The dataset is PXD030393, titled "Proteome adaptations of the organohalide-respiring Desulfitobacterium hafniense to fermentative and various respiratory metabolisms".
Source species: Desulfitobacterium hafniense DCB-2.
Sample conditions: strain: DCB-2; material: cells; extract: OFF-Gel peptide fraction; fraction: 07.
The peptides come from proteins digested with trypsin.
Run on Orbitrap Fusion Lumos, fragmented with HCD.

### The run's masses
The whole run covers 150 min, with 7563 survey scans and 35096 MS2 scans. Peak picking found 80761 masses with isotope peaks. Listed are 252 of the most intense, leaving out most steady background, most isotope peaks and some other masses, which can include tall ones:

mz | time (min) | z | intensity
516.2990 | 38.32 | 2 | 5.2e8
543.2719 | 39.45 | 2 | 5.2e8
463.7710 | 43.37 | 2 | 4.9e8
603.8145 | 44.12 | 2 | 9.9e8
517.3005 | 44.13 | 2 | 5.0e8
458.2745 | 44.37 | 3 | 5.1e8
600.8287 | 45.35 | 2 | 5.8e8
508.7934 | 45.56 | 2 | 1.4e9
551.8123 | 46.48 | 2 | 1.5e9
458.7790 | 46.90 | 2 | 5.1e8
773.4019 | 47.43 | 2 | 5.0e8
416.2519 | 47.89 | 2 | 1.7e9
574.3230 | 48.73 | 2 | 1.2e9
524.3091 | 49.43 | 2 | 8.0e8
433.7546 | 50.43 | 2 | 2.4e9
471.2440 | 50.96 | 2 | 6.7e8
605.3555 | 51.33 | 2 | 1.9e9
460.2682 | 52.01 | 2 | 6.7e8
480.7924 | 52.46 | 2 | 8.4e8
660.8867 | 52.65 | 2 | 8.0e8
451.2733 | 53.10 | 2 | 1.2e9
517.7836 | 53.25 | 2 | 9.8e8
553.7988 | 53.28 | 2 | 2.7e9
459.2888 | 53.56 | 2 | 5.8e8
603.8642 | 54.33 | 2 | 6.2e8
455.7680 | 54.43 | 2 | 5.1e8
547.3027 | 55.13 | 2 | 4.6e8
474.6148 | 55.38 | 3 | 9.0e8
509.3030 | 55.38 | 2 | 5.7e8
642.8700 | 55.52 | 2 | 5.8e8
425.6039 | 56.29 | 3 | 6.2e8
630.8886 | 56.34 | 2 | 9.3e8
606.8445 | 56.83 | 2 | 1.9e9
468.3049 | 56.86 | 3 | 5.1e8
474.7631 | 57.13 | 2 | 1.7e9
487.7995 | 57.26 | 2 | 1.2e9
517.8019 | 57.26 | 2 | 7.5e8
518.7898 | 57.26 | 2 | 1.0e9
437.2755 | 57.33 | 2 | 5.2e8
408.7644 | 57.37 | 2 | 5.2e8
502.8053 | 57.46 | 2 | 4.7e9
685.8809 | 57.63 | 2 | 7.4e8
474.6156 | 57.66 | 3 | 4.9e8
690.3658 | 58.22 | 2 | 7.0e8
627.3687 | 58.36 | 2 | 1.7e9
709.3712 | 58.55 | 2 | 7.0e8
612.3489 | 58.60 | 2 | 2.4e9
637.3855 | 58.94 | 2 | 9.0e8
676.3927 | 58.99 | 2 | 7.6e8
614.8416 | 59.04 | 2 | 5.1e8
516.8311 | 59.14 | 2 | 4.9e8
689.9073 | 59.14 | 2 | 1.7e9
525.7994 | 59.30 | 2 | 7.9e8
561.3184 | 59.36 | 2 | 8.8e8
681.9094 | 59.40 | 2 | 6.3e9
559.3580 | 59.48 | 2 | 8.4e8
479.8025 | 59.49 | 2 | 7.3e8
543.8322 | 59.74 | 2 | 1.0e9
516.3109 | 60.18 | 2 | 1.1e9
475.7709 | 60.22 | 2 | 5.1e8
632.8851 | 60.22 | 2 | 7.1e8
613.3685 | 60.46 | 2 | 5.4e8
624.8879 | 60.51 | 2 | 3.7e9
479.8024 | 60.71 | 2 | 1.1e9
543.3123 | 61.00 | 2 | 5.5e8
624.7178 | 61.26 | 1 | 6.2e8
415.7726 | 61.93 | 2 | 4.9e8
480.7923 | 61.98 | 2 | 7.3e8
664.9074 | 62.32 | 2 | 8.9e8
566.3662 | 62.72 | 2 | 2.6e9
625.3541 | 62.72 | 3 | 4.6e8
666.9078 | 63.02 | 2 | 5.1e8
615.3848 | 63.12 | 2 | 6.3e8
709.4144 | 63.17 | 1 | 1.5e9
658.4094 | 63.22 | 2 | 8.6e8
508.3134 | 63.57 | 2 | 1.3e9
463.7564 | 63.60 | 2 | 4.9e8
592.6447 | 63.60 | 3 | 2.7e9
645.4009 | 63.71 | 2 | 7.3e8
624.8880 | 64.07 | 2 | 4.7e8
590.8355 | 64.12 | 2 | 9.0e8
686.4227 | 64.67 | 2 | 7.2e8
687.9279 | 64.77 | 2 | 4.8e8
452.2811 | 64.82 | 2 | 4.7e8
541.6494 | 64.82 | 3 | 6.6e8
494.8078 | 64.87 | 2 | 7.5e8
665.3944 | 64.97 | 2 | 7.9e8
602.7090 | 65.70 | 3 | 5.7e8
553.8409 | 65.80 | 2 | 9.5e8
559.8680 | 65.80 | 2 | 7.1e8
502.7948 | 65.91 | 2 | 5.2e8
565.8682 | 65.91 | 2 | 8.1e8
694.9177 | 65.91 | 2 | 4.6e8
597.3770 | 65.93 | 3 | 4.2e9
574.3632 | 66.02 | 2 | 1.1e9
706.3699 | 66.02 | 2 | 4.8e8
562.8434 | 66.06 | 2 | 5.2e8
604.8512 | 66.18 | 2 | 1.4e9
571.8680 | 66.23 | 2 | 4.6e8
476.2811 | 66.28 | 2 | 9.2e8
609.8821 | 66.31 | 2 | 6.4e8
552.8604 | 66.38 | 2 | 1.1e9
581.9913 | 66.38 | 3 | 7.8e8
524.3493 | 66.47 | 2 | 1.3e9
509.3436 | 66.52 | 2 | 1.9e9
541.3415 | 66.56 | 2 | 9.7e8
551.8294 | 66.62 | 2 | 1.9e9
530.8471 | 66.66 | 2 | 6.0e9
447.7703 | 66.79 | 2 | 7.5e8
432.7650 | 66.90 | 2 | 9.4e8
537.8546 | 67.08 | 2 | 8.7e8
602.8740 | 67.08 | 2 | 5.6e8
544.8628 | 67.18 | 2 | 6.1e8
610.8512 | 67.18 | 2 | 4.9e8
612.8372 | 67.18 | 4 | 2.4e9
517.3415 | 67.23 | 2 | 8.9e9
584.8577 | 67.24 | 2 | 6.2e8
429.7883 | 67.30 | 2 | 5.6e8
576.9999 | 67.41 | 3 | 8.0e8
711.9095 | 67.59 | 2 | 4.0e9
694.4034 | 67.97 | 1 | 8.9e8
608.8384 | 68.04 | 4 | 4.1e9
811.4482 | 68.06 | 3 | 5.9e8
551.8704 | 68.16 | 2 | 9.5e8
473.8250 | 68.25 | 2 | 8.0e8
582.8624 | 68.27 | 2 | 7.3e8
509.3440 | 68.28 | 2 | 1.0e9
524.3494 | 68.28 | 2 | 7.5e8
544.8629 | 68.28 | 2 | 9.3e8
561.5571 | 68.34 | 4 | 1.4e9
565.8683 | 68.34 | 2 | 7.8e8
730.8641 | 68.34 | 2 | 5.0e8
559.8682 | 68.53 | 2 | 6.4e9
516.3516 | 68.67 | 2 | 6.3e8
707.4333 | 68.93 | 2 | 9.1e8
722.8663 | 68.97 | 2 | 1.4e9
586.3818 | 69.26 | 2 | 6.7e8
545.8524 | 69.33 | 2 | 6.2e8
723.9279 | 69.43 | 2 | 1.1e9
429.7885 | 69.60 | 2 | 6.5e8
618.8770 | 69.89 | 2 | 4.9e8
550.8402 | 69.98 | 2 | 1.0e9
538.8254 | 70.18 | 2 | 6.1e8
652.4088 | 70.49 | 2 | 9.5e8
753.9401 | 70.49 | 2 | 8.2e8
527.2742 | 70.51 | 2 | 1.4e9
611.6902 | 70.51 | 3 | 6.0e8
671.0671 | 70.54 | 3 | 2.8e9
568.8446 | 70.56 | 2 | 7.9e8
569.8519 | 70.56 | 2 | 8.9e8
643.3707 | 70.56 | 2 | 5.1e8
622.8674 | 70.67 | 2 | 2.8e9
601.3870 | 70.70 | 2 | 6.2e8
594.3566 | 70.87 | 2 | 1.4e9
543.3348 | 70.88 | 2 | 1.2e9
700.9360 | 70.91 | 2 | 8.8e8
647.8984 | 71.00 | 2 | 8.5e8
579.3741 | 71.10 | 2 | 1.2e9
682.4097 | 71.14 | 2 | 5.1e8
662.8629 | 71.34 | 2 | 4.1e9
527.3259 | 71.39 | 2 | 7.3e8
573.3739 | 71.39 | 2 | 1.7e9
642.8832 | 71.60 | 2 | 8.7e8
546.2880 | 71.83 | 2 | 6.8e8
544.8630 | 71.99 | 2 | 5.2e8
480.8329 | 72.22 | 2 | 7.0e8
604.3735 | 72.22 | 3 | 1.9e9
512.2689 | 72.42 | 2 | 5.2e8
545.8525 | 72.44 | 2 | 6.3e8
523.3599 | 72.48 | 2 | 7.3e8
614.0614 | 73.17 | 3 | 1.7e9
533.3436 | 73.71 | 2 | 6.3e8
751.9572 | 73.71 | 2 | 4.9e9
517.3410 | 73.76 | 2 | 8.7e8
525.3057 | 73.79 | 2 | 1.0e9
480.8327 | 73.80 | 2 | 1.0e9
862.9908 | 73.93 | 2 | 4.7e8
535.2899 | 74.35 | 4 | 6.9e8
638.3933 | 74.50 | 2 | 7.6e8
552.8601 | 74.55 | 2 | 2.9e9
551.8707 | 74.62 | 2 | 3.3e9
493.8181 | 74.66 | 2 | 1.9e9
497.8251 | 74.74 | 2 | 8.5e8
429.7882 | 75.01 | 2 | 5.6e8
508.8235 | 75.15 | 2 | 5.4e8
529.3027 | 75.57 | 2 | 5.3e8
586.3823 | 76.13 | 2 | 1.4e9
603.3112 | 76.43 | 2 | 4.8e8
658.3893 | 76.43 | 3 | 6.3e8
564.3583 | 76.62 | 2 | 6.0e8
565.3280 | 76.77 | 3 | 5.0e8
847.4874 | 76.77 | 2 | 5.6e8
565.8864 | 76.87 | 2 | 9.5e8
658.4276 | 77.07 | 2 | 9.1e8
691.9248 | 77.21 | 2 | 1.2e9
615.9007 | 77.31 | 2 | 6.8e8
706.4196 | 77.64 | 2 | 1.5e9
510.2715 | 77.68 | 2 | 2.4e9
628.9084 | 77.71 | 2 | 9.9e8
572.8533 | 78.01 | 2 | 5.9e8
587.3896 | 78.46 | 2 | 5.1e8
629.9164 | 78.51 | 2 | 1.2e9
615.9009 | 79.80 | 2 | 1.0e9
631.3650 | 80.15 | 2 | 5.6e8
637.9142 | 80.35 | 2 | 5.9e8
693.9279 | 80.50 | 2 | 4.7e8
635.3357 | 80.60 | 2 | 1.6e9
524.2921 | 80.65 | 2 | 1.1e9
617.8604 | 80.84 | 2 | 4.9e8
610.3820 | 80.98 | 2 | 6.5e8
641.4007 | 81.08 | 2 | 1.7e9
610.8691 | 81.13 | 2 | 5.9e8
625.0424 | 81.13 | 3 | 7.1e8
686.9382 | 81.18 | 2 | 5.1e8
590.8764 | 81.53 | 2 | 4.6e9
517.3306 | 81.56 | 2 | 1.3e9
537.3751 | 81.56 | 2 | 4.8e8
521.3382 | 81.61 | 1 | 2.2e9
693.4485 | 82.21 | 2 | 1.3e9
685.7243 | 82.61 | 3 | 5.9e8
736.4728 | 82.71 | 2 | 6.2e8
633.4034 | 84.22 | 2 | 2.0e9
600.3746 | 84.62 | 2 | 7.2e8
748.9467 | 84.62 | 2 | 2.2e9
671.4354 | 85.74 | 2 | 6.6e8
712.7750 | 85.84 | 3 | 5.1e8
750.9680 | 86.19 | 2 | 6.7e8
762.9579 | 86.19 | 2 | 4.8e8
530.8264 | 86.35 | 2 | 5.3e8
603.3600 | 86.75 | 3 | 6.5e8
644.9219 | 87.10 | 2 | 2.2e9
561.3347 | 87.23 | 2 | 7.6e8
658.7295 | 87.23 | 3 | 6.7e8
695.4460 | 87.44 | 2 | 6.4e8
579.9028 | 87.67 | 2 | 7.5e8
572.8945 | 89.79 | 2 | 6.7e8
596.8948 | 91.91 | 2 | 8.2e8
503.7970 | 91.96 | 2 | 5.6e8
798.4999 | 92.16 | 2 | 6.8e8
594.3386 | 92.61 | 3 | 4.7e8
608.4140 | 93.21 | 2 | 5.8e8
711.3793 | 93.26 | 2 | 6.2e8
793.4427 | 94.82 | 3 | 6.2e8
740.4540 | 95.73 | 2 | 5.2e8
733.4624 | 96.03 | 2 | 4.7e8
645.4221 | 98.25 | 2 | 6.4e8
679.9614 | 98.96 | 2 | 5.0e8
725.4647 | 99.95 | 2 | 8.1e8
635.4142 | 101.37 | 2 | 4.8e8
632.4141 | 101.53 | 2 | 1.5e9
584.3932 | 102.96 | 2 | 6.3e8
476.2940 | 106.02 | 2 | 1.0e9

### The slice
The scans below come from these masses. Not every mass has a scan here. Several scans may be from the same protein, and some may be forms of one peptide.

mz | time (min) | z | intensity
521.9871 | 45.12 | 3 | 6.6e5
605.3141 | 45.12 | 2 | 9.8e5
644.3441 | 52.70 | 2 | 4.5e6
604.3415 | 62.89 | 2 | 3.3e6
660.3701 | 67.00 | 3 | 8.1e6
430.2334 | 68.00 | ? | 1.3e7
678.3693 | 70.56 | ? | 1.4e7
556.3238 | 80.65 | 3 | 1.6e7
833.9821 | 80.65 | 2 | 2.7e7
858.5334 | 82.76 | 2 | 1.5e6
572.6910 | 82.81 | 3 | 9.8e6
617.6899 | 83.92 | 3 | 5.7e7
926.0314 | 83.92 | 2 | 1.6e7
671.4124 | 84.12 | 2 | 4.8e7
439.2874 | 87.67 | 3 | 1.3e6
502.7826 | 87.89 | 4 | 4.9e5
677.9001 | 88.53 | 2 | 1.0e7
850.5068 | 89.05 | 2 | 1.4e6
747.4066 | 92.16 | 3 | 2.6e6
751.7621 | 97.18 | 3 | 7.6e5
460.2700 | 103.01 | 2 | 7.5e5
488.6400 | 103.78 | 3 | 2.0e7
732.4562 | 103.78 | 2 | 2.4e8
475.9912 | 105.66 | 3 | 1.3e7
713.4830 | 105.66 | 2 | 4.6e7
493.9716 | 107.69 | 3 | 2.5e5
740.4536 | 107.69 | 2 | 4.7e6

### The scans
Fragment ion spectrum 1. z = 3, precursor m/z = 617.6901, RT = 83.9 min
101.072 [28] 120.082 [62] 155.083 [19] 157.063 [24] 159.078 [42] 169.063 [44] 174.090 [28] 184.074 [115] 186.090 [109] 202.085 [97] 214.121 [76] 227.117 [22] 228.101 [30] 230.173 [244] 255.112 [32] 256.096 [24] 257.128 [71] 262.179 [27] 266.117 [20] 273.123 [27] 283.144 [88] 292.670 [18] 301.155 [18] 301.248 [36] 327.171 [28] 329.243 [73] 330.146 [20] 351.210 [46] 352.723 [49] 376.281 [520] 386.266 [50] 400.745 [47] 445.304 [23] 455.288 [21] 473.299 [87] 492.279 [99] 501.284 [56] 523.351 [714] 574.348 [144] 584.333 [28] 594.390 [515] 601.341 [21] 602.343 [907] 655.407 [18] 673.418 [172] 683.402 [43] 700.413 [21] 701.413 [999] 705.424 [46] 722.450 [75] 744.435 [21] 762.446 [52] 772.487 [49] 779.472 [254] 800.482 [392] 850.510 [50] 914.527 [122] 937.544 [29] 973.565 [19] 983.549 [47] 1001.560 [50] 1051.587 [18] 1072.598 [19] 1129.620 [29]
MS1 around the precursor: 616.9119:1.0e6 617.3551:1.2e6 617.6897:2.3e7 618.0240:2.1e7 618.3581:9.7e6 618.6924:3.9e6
Rank 1: (tmt)-VGSEVVNSAGQAFK(tmt) (very strong)
Protein: Methyl-accepting chemotaxis sensory transducer (Dhaf_1373, B8G2B1)
Labelled peaks: 701.413 b5, 602.343 b4, 523.351 y2, 376.281 y1, 594.390 y3, 800.482 b6, 779.472 y5, 230.173 whole tag, 673.418 a5, 574.348 a4, 914.527 b7, 184.074 int NS-H2O, 186.090 int GQ, 202.085 int NS, 283.144 int VNS-H2O, 473.299 b3, 214.121 int VN, 722.450 y4, 329.243 b1, 257.128 int AGQ, 120.082 immonium F, 762.446 y5-NH3, 850.510 y6, 386.266 b2, 1001.560 b8, 772.487 a6, 983.549 b8-H2O, 705.424 y4-NH3, 683.402 b5-H2O, 159.078 int SA, 301.248 a1, 255.112 int NSA-H2O, 1129.620 b10, 937.544 y7, 584.333 b4-H2O, 174.090 int NS-CO, 101.072 immonium Q, 273.123 int NSA, 262.179 y2++, 445.304 a3, 455.288 b3-H2O, 330.146 int NSAG, 1072.598 b9, 973.565 a8, 1051.587 y8, 301.155 int VNS

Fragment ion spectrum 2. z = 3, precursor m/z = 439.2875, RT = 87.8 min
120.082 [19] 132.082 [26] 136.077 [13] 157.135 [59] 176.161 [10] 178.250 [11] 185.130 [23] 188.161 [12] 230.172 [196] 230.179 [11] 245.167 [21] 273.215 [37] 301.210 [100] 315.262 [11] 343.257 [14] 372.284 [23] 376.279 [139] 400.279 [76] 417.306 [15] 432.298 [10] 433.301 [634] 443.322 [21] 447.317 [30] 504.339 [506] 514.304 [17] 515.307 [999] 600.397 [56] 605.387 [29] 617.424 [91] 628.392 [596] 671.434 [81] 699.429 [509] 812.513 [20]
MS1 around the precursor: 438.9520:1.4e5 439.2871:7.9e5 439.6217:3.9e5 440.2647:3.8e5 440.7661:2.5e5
Rank 1: (tmt)-AVDLALAGK(tmt) (very strong)
Protein: Methyl-accepting chemotaxis sensory transducer (Dhaf_1373, B8G2B1)
Labelled peaks: 515.307 b3, 433.301 y2, 628.392 b4, 699.429 b5, 504.339 y3, 230.172 whole tag, 376.279 y1, 301.210 b1, 617.424 y4, 671.434 y5-NH3, 400.279 b2, 157.135 int LA-CO, 600.397 y4-NH3, 273.215 a1, 185.130 int LA, 372.284 a2, 812.513 b6

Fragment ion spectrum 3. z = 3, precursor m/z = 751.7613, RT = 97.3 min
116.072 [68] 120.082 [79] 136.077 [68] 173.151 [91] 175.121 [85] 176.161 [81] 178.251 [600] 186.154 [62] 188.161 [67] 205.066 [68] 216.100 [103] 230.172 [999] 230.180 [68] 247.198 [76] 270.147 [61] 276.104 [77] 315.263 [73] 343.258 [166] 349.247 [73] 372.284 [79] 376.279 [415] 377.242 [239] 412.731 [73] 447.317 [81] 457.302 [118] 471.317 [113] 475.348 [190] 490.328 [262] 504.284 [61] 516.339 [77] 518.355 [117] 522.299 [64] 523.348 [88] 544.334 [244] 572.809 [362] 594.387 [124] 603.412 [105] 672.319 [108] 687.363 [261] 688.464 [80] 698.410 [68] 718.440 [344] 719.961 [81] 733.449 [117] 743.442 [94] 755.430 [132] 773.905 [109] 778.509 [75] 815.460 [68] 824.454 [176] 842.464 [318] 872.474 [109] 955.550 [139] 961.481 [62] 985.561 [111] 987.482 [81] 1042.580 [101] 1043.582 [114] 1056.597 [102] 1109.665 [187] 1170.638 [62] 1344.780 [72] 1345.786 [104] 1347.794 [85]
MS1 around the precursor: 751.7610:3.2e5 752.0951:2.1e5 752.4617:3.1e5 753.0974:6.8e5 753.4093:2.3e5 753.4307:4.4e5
Rank 1: (tmt)-H(ox)SSDK(tmt)DPFSALAFK(tmt) (moderate)
Protein: Elongation factor G (fusA, B8G1W3), if the peptide is right
Labelled peaks: 230.172 whole tag, 376.279 y1, 572.809 b6++, 1109.665 y8, 594.387 y3, 773.905 b10++, 672.319 b4, 523.348 y2, 120.082 immonium F, 778.509 y5, 270.147 b3-H2O++

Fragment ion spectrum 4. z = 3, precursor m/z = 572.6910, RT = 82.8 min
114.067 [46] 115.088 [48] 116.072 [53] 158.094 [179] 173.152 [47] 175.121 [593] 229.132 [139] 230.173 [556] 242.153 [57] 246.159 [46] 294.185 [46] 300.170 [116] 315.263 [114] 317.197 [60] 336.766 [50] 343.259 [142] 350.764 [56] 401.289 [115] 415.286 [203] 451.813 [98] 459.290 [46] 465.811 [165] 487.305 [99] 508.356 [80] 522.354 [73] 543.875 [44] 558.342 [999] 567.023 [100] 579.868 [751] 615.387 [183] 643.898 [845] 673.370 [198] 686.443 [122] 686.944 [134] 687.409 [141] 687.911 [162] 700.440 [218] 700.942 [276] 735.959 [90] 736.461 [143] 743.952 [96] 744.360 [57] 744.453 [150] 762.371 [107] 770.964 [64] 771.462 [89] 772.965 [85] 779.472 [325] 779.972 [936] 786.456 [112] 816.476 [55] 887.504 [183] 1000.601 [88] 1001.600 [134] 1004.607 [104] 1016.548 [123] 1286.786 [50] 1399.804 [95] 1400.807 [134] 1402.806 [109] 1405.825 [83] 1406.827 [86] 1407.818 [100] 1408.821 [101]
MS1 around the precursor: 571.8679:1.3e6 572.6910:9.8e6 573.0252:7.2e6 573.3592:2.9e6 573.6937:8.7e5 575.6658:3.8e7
Rank 1: (tmt)-LK(tmt)ETLDAGLAAR (very strong)
Protein: Ribosome-binding ATPase YchF (ychF, B8G0J5)
Labelled peaks: 558.342 y6, 643.898 b8++, 579.868 b6++, 175.121 y1, 230.173 whole tag, 700.942 b9++ M+1, 700.440 b9++, 415.286 b3++, 673.370 y7, 615.387 b7++, 887.504 y9, 158.094 y1-NH3, 465.811 b4++, 687.911 y11++ M+1, 736.461 b10++ M+1, 343.259 b1, 687.409 y11++, 229.132 y2-NH3, 1016.548 y10, 300.170 y3-NH3, 315.263 a1, 786.456 y8, 487.305 y5, 735.959 b10++, 522.354 b5++, 317.197 y3, 242.153 int AGL, 350.764 b2++, 1286.786 b8, 246.159 y2

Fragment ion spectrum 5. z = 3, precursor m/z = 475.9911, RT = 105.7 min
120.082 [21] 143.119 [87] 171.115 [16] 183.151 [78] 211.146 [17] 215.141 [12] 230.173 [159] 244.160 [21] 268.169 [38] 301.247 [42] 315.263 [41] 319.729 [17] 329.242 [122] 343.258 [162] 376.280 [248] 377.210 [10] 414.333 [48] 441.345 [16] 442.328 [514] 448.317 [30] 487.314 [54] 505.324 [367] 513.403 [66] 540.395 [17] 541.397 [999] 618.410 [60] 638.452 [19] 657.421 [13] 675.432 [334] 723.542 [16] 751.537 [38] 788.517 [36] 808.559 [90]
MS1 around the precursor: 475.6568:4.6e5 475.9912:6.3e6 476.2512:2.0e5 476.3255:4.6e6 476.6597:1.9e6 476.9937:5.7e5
Rank 1: (tmt)-LVVPIGLEK(tmt) (very strong)
Protein: Uncharacterized protein (Dhaf_2823, B8FXC8)
Labelled peaks: 541.397 b3, 442.328 b2, 505.324 y2, 675.432 y4, 376.280 y1, 343.258 b1, 230.173 whole tag, 808.559 b6, 143.119 int IG-CO, 183.151 int PI-CO, 513.403 a3, 618.410 y3, 487.314 y2-H2O, 414.333 a2, 315.263 a1, 268.169 int PIG, 751.537 b5, 788.517 y5, 244.160 y2-H2O++, 638.452 b4, 211.146 int PI, 723.542 a5, 171.115 int IG, 657.421 y4-H2O

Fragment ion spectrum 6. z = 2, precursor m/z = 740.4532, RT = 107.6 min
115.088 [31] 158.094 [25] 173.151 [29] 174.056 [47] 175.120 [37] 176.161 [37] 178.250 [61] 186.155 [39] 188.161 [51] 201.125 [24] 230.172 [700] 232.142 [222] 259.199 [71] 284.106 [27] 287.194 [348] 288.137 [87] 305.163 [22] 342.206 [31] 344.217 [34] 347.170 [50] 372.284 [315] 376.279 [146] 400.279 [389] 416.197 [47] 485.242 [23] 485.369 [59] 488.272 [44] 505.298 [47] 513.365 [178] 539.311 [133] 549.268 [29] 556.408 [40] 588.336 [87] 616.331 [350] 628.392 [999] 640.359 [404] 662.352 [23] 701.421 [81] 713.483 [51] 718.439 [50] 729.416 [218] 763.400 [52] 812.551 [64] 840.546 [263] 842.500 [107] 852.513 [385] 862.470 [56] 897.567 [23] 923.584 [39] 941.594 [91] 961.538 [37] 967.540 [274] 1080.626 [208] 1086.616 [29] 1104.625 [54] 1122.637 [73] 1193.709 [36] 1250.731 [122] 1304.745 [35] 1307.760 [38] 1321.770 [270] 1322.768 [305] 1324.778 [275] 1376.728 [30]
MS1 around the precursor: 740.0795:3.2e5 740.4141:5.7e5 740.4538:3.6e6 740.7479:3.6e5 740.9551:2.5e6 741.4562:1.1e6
Rank 1: (tmt)-GIIDLVTM(diox)K(tmt) (strong)
Protein: Elongation factor G (fusA, B8G1W3)
Labelled peaks: 628.392 b4, 230.172 whole tag, 640.359 y3, 400.279 b2, 852.513 y5, 287.194 b1, 372.284 a2, 967.540 y6, 840.546 b6, 1080.626 y7, 513.365 b3, 376.279 y1, 539.311 y2, 941.594 b7, 259.199 a1, 812.551 a6, 485.369 a3, 1104.625 b8, 923.584 b7-H2O, 1193.709 y8, 342.206 int IID, 1086.616 b8-H2O, 201.125 int VT

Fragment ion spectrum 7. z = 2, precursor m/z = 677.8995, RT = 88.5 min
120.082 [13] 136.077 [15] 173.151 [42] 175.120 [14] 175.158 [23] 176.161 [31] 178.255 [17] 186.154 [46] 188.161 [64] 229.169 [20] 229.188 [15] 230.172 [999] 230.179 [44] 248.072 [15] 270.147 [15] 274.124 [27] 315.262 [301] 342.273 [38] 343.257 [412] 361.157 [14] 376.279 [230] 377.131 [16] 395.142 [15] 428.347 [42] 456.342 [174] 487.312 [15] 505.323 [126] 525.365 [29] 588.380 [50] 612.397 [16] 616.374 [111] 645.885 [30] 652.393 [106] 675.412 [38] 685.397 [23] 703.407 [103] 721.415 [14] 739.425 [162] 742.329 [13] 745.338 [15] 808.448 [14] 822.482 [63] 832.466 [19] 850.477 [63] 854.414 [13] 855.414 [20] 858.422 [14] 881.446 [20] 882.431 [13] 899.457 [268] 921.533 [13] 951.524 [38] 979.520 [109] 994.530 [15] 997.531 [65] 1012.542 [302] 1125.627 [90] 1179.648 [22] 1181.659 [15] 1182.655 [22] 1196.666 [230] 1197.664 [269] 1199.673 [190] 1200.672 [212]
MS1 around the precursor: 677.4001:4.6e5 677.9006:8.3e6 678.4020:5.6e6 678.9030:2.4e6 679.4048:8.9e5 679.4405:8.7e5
Rank 1: (tmt)-IIC(cam)SFEK(tmt) (very strong)
Protein: Phosphoenolpyruvate carboxykinase (ATP) (pckA, B8FZX0)
Labelled peaks: 230.172 whole tag, 343.257 b1, 1012.542 y6, 315.262 a1, 899.457 y5, 376.279 y1, 456.342 b2, 739.425 y4, 505.323 y2, 616.374 b3, 979.520 b6, 652.393 y3, 703.407 b4, 822.482 a5, 850.477 b5, 588.380 a3, 428.347 a2, 675.412 a4, 951.524 a6, 274.124 int IC(cam), 685.397 b4-H2O, 881.446 y5-H2O, 832.466 b5-H2O, 377.131 int C(cam)SF-H2O, 248.072 int C(cam)S, 395.142 int C(cam)SF, 487.312 y2-H2O, 994.530 y6-H2O, 721.415 y4-H2O, 361.157 int IC(cam)S, 120.082 immonium F, 882.431 y5-NH3

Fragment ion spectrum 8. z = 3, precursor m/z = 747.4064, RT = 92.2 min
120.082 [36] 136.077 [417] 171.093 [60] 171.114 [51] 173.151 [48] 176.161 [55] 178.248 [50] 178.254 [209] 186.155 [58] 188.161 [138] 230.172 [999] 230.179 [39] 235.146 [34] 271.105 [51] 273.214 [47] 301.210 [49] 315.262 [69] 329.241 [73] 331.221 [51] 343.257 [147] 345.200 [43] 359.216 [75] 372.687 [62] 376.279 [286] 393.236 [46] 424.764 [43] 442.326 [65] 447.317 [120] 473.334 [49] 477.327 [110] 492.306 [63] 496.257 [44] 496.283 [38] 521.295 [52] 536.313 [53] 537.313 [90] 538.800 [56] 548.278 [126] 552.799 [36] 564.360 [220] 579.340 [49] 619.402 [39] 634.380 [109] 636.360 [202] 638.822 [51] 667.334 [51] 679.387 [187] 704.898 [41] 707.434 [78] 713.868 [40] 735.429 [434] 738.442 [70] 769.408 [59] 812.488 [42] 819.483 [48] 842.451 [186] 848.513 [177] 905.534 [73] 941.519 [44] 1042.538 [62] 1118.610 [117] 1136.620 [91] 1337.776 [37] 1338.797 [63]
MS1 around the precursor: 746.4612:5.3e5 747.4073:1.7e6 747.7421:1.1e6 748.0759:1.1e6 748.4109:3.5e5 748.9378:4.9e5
Rank 1: (tmt)-VYSGVLGSGSYVYN(deam)STK(tmt) (very strong)
Protein: Elongation factor G (fusA, B8G1W3)
Labelled peaks: 230.172 whole tag, 735.429 b5, 136.077 immonium Y, 376.279 y1, 564.360 y3, 636.360 b4, 679.387 y4, 842.451 y5, 848.513 b6, 1118.610 b10-H2O, 477.327 y2, 1136.620 b10, 707.434 a5, 905.534 b7, 329.241 b1, 492.306 b2, 171.114 int LG, 579.340 b3, 941.519 y6, 552.799 y7++

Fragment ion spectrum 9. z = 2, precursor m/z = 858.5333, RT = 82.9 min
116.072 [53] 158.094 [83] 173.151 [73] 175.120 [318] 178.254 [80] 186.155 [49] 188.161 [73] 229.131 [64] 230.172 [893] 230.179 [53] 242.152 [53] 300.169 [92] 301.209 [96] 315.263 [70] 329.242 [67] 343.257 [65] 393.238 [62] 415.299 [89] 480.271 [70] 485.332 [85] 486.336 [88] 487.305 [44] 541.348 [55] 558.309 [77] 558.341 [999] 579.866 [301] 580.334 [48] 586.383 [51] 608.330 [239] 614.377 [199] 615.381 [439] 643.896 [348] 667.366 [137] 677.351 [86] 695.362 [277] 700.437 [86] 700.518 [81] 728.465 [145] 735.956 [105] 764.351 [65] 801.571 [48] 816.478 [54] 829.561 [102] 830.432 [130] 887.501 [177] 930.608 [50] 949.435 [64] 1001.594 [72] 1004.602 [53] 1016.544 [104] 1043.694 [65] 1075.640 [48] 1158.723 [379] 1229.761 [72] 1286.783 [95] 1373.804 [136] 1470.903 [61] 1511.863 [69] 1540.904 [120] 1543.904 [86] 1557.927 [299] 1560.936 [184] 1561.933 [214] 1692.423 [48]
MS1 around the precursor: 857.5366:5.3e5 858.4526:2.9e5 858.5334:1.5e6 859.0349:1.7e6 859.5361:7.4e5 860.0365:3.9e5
Same neutral mass as scan 4, at another charge and at about the same time. Shared peaks include that scan's b8++, b9++, b10++, y1, y5, y6, y9 and y10.
Rank 1: (tmt)-LK(tmt)ETLDAGLAAR (very strong)
Protein: Ribosome-binding ATPase YchF (ychF, B8G0J5)
Labelled peaks: 558.341 y6, 230.172 whole tag, 615.381 b7++, 1158.723 b6, 643.896 b8++, 175.120 y1, 579.866 b6++, 887.501 y9, 1373.804 y11, 735.956 b10++, 1016.544 y10, 829.561 b3, 1286.783 b8, 300.169 y3-NH3, 700.437 b9++, 158.094 y1-NH3, 700.518 b2, 1229.761 b7, 315.263 a1, 1043.694 b5, 343.257 b1, 229.131 y2-NH3, 1470.903 b10, 242.152 int AGL, 930.608 b4, 801.571 a3, 487.305 y5

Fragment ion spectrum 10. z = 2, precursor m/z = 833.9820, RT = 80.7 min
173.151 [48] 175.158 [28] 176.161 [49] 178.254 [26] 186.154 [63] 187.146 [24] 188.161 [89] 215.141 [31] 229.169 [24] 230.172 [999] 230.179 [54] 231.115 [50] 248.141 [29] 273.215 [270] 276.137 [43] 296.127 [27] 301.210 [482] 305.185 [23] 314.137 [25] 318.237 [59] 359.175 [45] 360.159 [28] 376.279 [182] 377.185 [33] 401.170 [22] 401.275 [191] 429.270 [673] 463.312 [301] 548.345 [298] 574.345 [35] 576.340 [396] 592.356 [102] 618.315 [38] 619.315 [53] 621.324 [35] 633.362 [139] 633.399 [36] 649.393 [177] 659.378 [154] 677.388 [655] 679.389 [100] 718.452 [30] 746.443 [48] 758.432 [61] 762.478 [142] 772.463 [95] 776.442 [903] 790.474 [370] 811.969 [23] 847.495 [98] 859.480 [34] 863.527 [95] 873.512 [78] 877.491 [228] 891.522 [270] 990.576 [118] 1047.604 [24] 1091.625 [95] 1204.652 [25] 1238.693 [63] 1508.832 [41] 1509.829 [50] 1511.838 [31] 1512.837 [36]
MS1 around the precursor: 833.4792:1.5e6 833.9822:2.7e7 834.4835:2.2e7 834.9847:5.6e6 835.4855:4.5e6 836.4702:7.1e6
Rank 1: (tmt)-AQFTLTPSESK(tmt) (very strong)
Protein: Uncharacterized protein (Dhaf_2823, B8FXC8)
Labelled peaks: 230.172 whole tag, 776.442 y5, 429.270 b2, 677.388 b4, 301.210 b1, 576.340 b3, 790.474 b5, 463.312 y2, 548.345 a3, 891.522 b6, 273.215 a1, 877.491 y6, 401.275 a2, 376.279 y1, 649.393 a4, 659.378 b4-H2O, 762.478 a5, 990.576 y7, 592.356 y3, 679.389 y4, 863.527 a6, 772.463 b5-H2O, 1091.625 y8, 873.512 b6-H2O, 1238.693 y9, 758.432 y5-H2O, 359.175 int QFT-H2O, 276.137 int QF, 574.345 y3-H2O, 859.480 y6-H2O, 377.185 int QFT, 215.141 int TL, 248.141 int QF-CO, 296.127 int PSE-H2O, 314.137 int PSE, 1204.652 b9, 187.146 int TL-CO, 401.170 int PSES

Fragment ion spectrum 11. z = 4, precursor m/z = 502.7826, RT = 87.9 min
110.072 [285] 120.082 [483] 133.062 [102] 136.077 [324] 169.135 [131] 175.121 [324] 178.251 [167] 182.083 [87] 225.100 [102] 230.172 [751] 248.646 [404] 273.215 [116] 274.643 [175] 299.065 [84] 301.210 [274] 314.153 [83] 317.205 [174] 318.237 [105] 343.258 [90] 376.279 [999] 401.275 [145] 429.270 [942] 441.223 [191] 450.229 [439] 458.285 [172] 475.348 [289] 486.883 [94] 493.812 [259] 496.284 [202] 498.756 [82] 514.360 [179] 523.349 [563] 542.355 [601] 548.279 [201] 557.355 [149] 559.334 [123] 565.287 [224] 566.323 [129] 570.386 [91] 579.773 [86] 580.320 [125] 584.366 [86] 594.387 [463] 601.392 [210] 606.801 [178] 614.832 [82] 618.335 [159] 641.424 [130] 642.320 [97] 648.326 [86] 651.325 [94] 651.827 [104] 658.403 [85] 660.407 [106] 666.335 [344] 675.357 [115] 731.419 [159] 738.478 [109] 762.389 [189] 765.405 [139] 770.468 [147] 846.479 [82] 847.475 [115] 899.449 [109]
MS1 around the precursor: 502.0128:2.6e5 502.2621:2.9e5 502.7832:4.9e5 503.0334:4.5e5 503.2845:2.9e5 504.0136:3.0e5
Rank 1: HSSDK(tmt)DPFSALAFK(tmt) (very strong)
Protein: Elongation factor G (fusA, B8G1W3)
Labelled peaks: 376.279 y1, 230.172 whole tag, 523.349 y2, 120.082 immonium F, 594.387 y3, 450.229 b6++, 110.072 immonium H, 441.223 b6-H2O++, 606.801 b9-H2O++, 675.357 int SDK(tmt)D, 899.449 b6, 651.827 b10++ M+1, 225.100 b2, 642.320 b10-H2O++, 651.325 b10++, 498.756 b7++

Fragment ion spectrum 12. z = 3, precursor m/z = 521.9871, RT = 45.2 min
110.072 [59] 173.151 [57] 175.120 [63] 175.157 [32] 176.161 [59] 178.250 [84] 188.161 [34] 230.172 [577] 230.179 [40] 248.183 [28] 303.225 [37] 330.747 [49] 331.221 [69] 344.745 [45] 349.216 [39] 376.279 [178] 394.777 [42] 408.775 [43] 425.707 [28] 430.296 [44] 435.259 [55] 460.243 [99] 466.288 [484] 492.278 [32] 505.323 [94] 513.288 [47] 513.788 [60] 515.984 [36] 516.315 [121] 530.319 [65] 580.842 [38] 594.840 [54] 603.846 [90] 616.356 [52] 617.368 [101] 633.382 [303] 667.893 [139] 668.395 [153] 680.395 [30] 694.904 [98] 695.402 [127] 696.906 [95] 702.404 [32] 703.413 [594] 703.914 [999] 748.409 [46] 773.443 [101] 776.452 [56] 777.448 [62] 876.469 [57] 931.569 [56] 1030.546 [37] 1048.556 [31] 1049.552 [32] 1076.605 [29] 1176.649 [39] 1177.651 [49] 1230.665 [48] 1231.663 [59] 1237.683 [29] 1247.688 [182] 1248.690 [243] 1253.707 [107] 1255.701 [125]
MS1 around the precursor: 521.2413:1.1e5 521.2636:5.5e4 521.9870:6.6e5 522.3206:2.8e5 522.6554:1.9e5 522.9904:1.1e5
Rank 1: (tmt)-TK(tmt)QDQEK(tmt) (very strong)
Protein: Elongation factor G (fusA, B8G1W3)
Labelled peaks: 230.172 whole tag, 466.288 b4++, 633.382 y3, 376.279 y1, 516.315 parent-NH3+++, 617.368 y6++, 505.323 y2, 331.221 b1, 530.319 b5++, 876.469 y5, 931.569 b4, 594.840 b6++, 616.356 y3-NH3, 748.409 y4, 344.745 b2++, 408.775 b3++, 303.225 a1, 515.984 parent-H2O+++

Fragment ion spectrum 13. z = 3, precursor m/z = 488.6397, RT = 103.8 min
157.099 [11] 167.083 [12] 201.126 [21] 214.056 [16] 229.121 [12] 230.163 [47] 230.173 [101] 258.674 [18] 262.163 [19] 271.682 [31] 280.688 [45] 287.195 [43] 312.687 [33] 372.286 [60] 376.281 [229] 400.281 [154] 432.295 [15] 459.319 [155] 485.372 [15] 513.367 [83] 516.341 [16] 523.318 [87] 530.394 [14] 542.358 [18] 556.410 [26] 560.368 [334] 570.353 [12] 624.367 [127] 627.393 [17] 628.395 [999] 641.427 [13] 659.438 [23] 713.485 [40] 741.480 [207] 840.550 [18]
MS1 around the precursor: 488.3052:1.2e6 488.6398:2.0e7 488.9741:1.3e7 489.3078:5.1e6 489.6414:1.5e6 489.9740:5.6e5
Compared with scan 6, the neutral mass is about 15.99 Da lighter. Recurring here: scan 6's b1, b2, b3, b4, b6 and y1. Shifted by that mass: scan 6's y2 to 523.318, y3 to 624.367.
Rank 1: (tmt)-GIIDLVTM(ox)K(tmt) (very strong)
Protein: Elongation factor G (fusA, B8G1W3)
Labelled peaks: 628.395 b4, 560.368 y3-CH4SO, 376.281 y1, 741.480 b5, 459.319 y2-CH4SO, 400.281 b2, 624.367 y3, 230.173 whole tag, 523.318 y2, 513.367 b3, 372.286 a2, 230.163 y2-CH4SO++, 280.688 y3-CH4SO++, 287.195 b1, 713.485 a5, 312.687 y3++, 659.438 y4-CH4SO, 201.126 int VT, 262.163 y2++, 840.550 b6, 485.372 a3, 229.121 int ID

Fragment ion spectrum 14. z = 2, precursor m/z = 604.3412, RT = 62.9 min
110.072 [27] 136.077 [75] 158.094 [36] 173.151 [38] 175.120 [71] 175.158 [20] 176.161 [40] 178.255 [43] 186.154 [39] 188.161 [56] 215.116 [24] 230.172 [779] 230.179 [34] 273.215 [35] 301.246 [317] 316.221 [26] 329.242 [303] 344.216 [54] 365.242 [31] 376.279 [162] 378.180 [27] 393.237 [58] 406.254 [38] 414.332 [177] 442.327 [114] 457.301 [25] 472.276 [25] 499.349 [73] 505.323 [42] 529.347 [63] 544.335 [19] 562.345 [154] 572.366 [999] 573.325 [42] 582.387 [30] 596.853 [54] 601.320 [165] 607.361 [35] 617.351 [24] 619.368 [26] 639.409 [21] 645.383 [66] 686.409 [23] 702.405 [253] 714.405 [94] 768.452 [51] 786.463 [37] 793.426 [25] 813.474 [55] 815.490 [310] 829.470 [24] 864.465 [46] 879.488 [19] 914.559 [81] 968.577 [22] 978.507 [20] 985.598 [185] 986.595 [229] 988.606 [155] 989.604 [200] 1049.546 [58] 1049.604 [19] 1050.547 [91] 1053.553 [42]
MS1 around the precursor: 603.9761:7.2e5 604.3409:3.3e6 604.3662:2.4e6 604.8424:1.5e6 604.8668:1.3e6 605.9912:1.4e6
Rank 1: unidentified

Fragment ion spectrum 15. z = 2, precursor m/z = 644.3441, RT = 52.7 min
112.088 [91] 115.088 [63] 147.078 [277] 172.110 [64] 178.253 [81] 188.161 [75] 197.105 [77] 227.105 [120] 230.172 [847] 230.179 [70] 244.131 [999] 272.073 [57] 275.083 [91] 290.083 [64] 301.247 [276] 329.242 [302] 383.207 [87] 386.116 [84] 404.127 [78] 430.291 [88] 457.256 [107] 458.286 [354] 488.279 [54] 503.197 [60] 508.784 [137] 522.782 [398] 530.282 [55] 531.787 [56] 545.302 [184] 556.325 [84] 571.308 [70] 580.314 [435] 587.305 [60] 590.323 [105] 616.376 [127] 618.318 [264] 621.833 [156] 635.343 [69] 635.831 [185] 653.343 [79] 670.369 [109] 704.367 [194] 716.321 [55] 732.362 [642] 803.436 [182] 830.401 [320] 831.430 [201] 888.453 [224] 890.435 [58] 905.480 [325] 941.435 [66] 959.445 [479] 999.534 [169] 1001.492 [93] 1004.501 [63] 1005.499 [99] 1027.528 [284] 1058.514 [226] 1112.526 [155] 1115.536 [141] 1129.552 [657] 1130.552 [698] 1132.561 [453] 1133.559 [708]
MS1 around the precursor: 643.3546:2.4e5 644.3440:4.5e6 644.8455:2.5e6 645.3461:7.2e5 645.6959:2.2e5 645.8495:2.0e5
Rank 1: (tmt)-VEC(cam)NVGRPQ (very strong)
Protein: Elongation factor G (fusA, B8G1W3)
Labelled peaks: 244.131 y2, 230.172 whole tag, 732.362 b4, 959.445 y8, 522.782 b7++, 458.286 b2, 830.401 y7, 329.242 b1, 1027.528 b7-NH3, 147.078 y1, 301.247 a1, 618.318 b3, 888.453 b6, 831.430 b5, 704.367 a4, 635.831 parent-NH3++, 803.436 a5, 227.105 y2-NH3, 670.369 y6, 457.256 y4, 590.323 a3, 112.088 immonium R-NH3, 275.083 int C(cam)N, 430.291 a2, 383.207 y3-NH3, 386.116 int EC(cam)N-H2O, 556.325 y5, 653.343 y6-NH3, 404.127 int EC(cam)N, 571.308 b8++, 635.343 parent-H2O++, 941.435 y8-H2O, 290.083 int EC(cam), 503.197 int EC(cam)NV, 272.073 int EC(cam)-H2O

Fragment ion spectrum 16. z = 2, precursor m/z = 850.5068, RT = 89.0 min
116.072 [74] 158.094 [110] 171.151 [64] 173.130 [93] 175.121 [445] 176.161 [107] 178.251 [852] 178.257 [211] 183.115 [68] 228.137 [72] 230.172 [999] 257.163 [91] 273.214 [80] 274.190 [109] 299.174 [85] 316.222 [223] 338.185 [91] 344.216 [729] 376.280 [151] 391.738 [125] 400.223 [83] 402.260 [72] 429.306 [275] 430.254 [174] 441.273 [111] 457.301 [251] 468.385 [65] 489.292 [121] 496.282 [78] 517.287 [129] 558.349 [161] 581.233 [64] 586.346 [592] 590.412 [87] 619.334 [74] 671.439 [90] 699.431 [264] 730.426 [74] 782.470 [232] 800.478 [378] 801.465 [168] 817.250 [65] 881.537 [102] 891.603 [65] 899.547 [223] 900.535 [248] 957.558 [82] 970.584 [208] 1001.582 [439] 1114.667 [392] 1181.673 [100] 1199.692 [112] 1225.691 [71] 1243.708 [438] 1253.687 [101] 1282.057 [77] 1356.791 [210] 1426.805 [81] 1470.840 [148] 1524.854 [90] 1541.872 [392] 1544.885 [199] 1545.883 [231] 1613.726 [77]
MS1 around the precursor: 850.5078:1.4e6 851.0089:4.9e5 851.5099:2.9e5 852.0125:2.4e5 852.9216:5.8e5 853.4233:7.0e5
Rank 1: (tmt)-NIEITVAGTAQVVR (very strong)
Protein: Methyl-accepting chemotaxis sensory transducer (Dhaf_1373, B8G2B1)
Labelled peaks: 230.172 whole tag, 344.216 b1, 586.346 b3, 175.121 y1, 1001.582 y10, 1243.708 y12, 1114.667 y11, 800.478 b5, 429.306 a2, 699.431 b4, 457.301 b2, 900.535 y9, 782.470 b5-H2O, 899.547 b6, 316.222 a1, 1356.791 y13, 970.584 b7, 801.465 y8, 558.349 a3, 1199.692 b10, 158.094 y1-NH3, 274.190 y2, 881.537 b6-H2O, 1181.673 b10-H2O, 257.163 y2-NH3, 671.439 a4, 299.174 int AQV, 400.223 int TAQV, 730.426 y7, 228.137 int QV, 1225.691 y12-H2O

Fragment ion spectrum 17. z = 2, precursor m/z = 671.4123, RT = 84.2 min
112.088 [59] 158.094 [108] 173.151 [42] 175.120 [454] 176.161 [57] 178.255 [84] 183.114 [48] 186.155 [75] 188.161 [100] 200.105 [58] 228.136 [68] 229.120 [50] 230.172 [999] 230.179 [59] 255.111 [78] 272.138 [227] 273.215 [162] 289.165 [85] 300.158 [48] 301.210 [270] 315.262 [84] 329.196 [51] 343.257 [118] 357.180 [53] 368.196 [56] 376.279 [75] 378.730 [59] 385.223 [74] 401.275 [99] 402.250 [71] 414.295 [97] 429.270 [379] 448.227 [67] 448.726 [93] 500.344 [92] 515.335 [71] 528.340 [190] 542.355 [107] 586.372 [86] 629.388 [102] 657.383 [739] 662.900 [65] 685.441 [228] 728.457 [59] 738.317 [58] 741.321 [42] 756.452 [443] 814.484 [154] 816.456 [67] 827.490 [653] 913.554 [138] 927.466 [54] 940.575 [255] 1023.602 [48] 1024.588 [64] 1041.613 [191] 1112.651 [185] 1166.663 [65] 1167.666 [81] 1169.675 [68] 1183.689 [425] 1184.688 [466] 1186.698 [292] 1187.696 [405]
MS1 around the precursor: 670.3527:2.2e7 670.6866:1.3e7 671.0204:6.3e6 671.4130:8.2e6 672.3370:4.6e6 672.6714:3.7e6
Rank 1: (tmt)-AQVEVALLNR (very strong)
Protein: Ribosome-binding ATPase YchF (ychF, B8G0J5)
Labelled peaks: 230.172 whole tag, 657.383 b4, 827.490 b6, 175.120 y1, 756.452 b5, 429.270 b2, 301.210 b1, 940.575 b7, 685.441 y6, 272.138 y2-NH3, 1041.613 y9, 528.340 b3, 273.215 a1, 814.484 y7, 913.554 y8, 158.094 y1-NH3, 629.388 a4, 401.275 a2, 500.344 a3, 586.372 y5, 289.165 y2, 385.223 y3-NH3, 402.250 y3, 515.335 y4, 228.136 int QV, 662.900 parent-NH3++, 1024.588 y9-NH3, 112.088 immonium R-NH3, 728.457 a5, 357.180 int QVE, 229.120 int VE, 300.158 int EVA, 1023.602 y9-H2O

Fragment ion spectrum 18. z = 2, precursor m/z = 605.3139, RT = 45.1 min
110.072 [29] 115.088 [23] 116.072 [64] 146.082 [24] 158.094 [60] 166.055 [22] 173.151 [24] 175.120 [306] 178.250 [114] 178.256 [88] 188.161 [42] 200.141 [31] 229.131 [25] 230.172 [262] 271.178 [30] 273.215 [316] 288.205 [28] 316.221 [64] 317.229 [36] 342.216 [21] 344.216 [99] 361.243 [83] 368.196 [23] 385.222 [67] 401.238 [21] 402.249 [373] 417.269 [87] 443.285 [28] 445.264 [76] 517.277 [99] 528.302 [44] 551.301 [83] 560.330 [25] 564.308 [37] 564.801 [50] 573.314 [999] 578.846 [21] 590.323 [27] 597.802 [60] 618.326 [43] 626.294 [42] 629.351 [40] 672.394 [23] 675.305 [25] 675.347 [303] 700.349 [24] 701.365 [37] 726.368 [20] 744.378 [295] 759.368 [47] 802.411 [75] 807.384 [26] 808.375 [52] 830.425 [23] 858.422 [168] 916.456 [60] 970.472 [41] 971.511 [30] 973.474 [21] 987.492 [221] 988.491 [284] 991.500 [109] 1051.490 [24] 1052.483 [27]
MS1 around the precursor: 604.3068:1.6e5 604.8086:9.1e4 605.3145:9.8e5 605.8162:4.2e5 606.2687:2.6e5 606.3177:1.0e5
Rank 1: (tmt)-NTM(ox)TDNLR (very strong)
Protein: Methyl-accepting chemotaxis sensory transducer (Dhaf_1373, B8G2B1)
Labelled peaks: 573.314 parent-CH4SO++, 402.249 y3, 175.120 y1, 744.378 b5-CH4SO, 230.172 whole tag, 858.422 b6-CH4SO, 344.216 b1, 517.277 y4, 417.269 a2, 445.264 b2, 802.411 y7-CH4SO, 385.222 y3-NH3, 316.221 a1, 158.094 y1-NH3, 808.375 b5, 528.302 b3-CH4SO, 618.326 y5, 629.351 b4-CH4SO, 701.365 y6-CH4SO, 564.308 a3, 271.178 y2-NH3, 971.511 b7-CH4SO, 288.205 y2

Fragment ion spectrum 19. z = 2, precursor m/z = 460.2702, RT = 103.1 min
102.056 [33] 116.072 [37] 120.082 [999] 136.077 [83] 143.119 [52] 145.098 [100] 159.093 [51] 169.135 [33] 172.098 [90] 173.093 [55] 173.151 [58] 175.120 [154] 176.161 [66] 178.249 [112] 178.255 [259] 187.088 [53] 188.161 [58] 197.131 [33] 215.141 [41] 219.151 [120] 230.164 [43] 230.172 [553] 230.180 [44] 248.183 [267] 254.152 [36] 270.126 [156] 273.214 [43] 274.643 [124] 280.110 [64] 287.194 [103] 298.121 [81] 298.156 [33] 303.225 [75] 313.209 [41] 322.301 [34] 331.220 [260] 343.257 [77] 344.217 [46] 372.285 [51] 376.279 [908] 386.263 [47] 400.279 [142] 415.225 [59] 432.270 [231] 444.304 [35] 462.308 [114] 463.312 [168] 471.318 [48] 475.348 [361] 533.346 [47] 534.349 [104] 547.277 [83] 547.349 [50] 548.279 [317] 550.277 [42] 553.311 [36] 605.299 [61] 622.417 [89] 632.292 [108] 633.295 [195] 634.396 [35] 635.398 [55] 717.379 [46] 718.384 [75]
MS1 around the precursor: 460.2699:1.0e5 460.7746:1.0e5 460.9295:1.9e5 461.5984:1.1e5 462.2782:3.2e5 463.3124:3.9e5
Rank 1: no confident match

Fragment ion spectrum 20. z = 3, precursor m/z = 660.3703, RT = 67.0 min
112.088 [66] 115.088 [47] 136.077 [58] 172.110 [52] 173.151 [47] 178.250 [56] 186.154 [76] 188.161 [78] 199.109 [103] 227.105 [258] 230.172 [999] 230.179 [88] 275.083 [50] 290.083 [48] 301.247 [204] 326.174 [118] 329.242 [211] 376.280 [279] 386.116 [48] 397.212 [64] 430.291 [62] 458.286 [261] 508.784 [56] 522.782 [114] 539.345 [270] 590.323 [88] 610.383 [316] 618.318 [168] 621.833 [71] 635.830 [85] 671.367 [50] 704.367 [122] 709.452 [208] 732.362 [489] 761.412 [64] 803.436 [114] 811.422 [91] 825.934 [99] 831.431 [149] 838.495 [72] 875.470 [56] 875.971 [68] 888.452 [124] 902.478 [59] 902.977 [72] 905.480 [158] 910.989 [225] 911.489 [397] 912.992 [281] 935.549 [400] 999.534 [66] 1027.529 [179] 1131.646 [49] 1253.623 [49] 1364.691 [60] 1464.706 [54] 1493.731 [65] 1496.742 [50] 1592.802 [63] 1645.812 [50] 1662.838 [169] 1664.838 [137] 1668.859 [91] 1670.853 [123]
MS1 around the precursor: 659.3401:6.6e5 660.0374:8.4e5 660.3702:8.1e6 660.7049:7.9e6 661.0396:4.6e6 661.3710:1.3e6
Compared with scan 15, this peptide measures about 691.42 Da heavier. Shared peaks include scan 15's b1, b2, b3, b4, b5, b6 and b7++. Shifted by that mass: scan 15's y1 to 838.495 (y5 here), y2 to 935.549 (y6 here).
Rank 1: (tmt)-VEC(cam)NVGRPQ(deam)VAYK(tmt) (very strong)
Protein: Elongation factor G (fusA, B8G1W3)
Labelled peaks: 230.172 whole tag, 732.362 b4, 935.549 y6, 610.383 y3, 376.280 y1, 539.345 y2, 458.286 b2, 227.105 int PQ(deam), 329.242 b1, 709.452 y4, 301.247 a1, 1027.529 b7-NH3, 618.318 b3, 831.431 b5, 888.452 b6, 704.367 a4, 326.174 int PQ(deam)V, 522.782 b7++, 803.436 a5, 199.109 int PQ(deam)-CO, 825.934 y12++, 590.323 a3, 635.830 b9++, 838.495 y5, 112.088 immonium R-NH3, 761.412 y11++, 397.212 int PQ(deam)VA, 430.291 a2, 136.077 immonium Y, 275.083 int C(cam)N, 1253.623 b9-NH3, 1131.646 y8-NH3, 290.083 int EC(cam)

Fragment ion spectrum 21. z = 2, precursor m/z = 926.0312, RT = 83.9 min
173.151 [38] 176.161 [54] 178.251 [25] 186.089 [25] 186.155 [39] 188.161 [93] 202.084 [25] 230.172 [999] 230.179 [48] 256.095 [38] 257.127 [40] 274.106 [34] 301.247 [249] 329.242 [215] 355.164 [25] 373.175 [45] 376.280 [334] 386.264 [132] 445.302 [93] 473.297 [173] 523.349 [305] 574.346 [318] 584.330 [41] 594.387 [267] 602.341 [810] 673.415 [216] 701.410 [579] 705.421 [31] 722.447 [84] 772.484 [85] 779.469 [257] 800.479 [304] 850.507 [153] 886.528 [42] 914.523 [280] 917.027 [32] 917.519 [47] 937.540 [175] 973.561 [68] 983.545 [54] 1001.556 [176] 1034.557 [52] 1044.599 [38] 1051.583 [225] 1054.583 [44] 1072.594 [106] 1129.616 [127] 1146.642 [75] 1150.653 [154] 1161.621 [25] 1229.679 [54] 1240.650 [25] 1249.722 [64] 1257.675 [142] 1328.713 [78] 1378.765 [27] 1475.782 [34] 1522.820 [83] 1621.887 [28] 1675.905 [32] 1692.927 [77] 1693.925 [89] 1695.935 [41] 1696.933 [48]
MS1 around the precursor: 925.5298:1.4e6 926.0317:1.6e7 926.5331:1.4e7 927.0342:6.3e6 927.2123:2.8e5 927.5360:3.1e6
Same neutral mass as scan 1, in a different charge state and at about the same time. The peaks in common include scan 1's y1, y2, y3, y4, y5, y6, y7 and y8.
Rank 1: (tmt)-VGSEVVNSAGQAFK(tmt) (very strong)
Protein: Methyl-accepting chemotaxis sensory transducer (Dhaf_1373, B8G2B1)
Labelled peaks: 230.172 whole tag, 602.341 b4, 701.410 b5, 376.280 y1, 574.346 a4, 523.349 y2, 800.479 b6, 914.523 b7, 594.387 y3, 779.469 y5, 301.247 a1, 1051.583 y8, 673.415 a5, 329.242 b1, 1001.556 b8, 937.540 y7, 473.297 b3, 1150.653 y9, 850.507 y6, 1257.675 b11, 386.264 b2, 1129.616 b10, 1072.594 b9, 445.302 a3, 772.484 a6, 722.447 y4, 1522.820 y13, 1328.713 b12, 973.561 a8, 1249.722 y10, 983.545 b8-H2O, 1229.679 a11, 1034.557 y8-NH3, 917.519 parent-NH3++, 373.175 int GSEV, 1054.583 b9-H2O, 886.528 a7, 584.330 b4-H2O, 257.127 int AGQ, 256.095 int GSE-H2O, 1044.599 a9, 274.106 int GSE, 1475.782 b13, 917.027 parent-H2O++, 705.421 y4-NH3, 1378.765 y11, 186.089 int GQ, 202.084 int NS, 1240.650 b11-NH3

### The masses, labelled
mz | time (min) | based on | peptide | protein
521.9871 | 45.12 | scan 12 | (tmt)-TK(tmt)QDQEK(tmt) | fusA
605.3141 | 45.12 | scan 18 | (tmt)-NTM(ox)TDNLR | Methyl-accepting chemotaxis sensory transducer (B8G2B1)
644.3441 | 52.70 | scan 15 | (tmt)-VEC(cam)NVGRPQ | fusA
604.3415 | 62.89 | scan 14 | not assigned | -
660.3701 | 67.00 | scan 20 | (tmt)-VEC(cam)NVGRPQ(deam)VAYK(tmt) | fusA
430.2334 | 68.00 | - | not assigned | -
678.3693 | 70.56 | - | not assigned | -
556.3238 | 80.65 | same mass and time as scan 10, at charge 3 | (tmt)-AQFTLTPSESK(tmt) | Uncharacterized protein (B8FXC8)
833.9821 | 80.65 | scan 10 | (tmt)-AQFTLTPSESK(tmt) | Uncharacterized protein (B8FXC8)
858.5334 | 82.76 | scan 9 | (tmt)-LK(tmt)ETLDAGLAAR | ychF
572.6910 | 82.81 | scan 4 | (tmt)-LK(tmt)ETLDAGLAAR | ychF
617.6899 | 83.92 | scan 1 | (tmt)-VGSEVVNSAGQAFK(tmt) | Methyl-accepting chemotaxis sensory transducer (B8G2B1)
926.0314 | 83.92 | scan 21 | (tmt)-VGSEVVNSAGQAFK(tmt) | Methyl-accepting chemotaxis sensory transducer (B8G2B1)
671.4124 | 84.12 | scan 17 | (tmt)-AQVEVALLNR | ychF
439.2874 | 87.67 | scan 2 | (tmt)-AVDLALAGK(tmt) | Methyl-accepting chemotaxis sensory transducer (B8G2B1)
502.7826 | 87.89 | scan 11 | HSSDK(tmt)DPFSALAFK(tmt) | fusA
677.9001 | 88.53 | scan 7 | (tmt)-IIC(cam)SFEK(tmt) | pckA
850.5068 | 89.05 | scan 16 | (tmt)-NIEITVAGTAQVVR | Methyl-accepting chemotaxis sensory transducer (B8G2B1)
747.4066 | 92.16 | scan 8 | (tmt)-VYSGVLGSGSYVYN(deam)STK(tmt) | fusA
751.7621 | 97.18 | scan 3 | (tmt)-H(ox)SSDK(tmt)DPFSALAFK(tmt) (uncertain) | fusA, if the peptide is right
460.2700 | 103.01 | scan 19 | not assigned | -
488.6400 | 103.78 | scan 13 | (tmt)-GIIDLVTM(ox)K(tmt) | fusA
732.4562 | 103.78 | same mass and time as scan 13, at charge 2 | (tmt)-GIIDLVTM(ox)K(tmt) | fusA
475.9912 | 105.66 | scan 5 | (tmt)-LVVPIGLEK(tmt) | Uncharacterized protein (B8FXC8)
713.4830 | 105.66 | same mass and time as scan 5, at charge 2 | (tmt)-LVVPIGLEK(tmt) | Uncharacterized protein (B8FXC8)
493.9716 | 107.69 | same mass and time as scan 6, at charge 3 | (tmt)-GIIDLVTM(diox)K(tmt) | fusA
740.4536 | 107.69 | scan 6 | (tmt)-GIIDLVTM(diox)K(tmt) | fusA

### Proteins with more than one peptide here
- Scans 1, 2, 16, 18 and 21: 4 peptides of Methyl-accepting chemotaxis sensory transducer (Dhaf_1373, B8G2B1). These scans cover residues 133-141, 255-262, 365-378 and 470-483 of its 571 residues.
- Scans 4, 9 and 17: 2 peptides of Ribosome-binding ATPase YchF (ychF, B8G0J5). These scans cover residues 158-179 of its 366 residues.
- Scans 5 and 10: 2 peptides of Uncharacterized protein (Dhaf_2823, B8FXC8). These scans cover residues 3-13 and 149-157 of its 250 residues.
- Scans 6, 8, 11, 12, 13, 15 and 20: 6 peptides of Elongation factor G (fusA, B8G1W3). These scans cover residues 174-182, 301-314, 329-345, 415-421 and 470-482 of its 692 residues. Scan 3 may belong here too.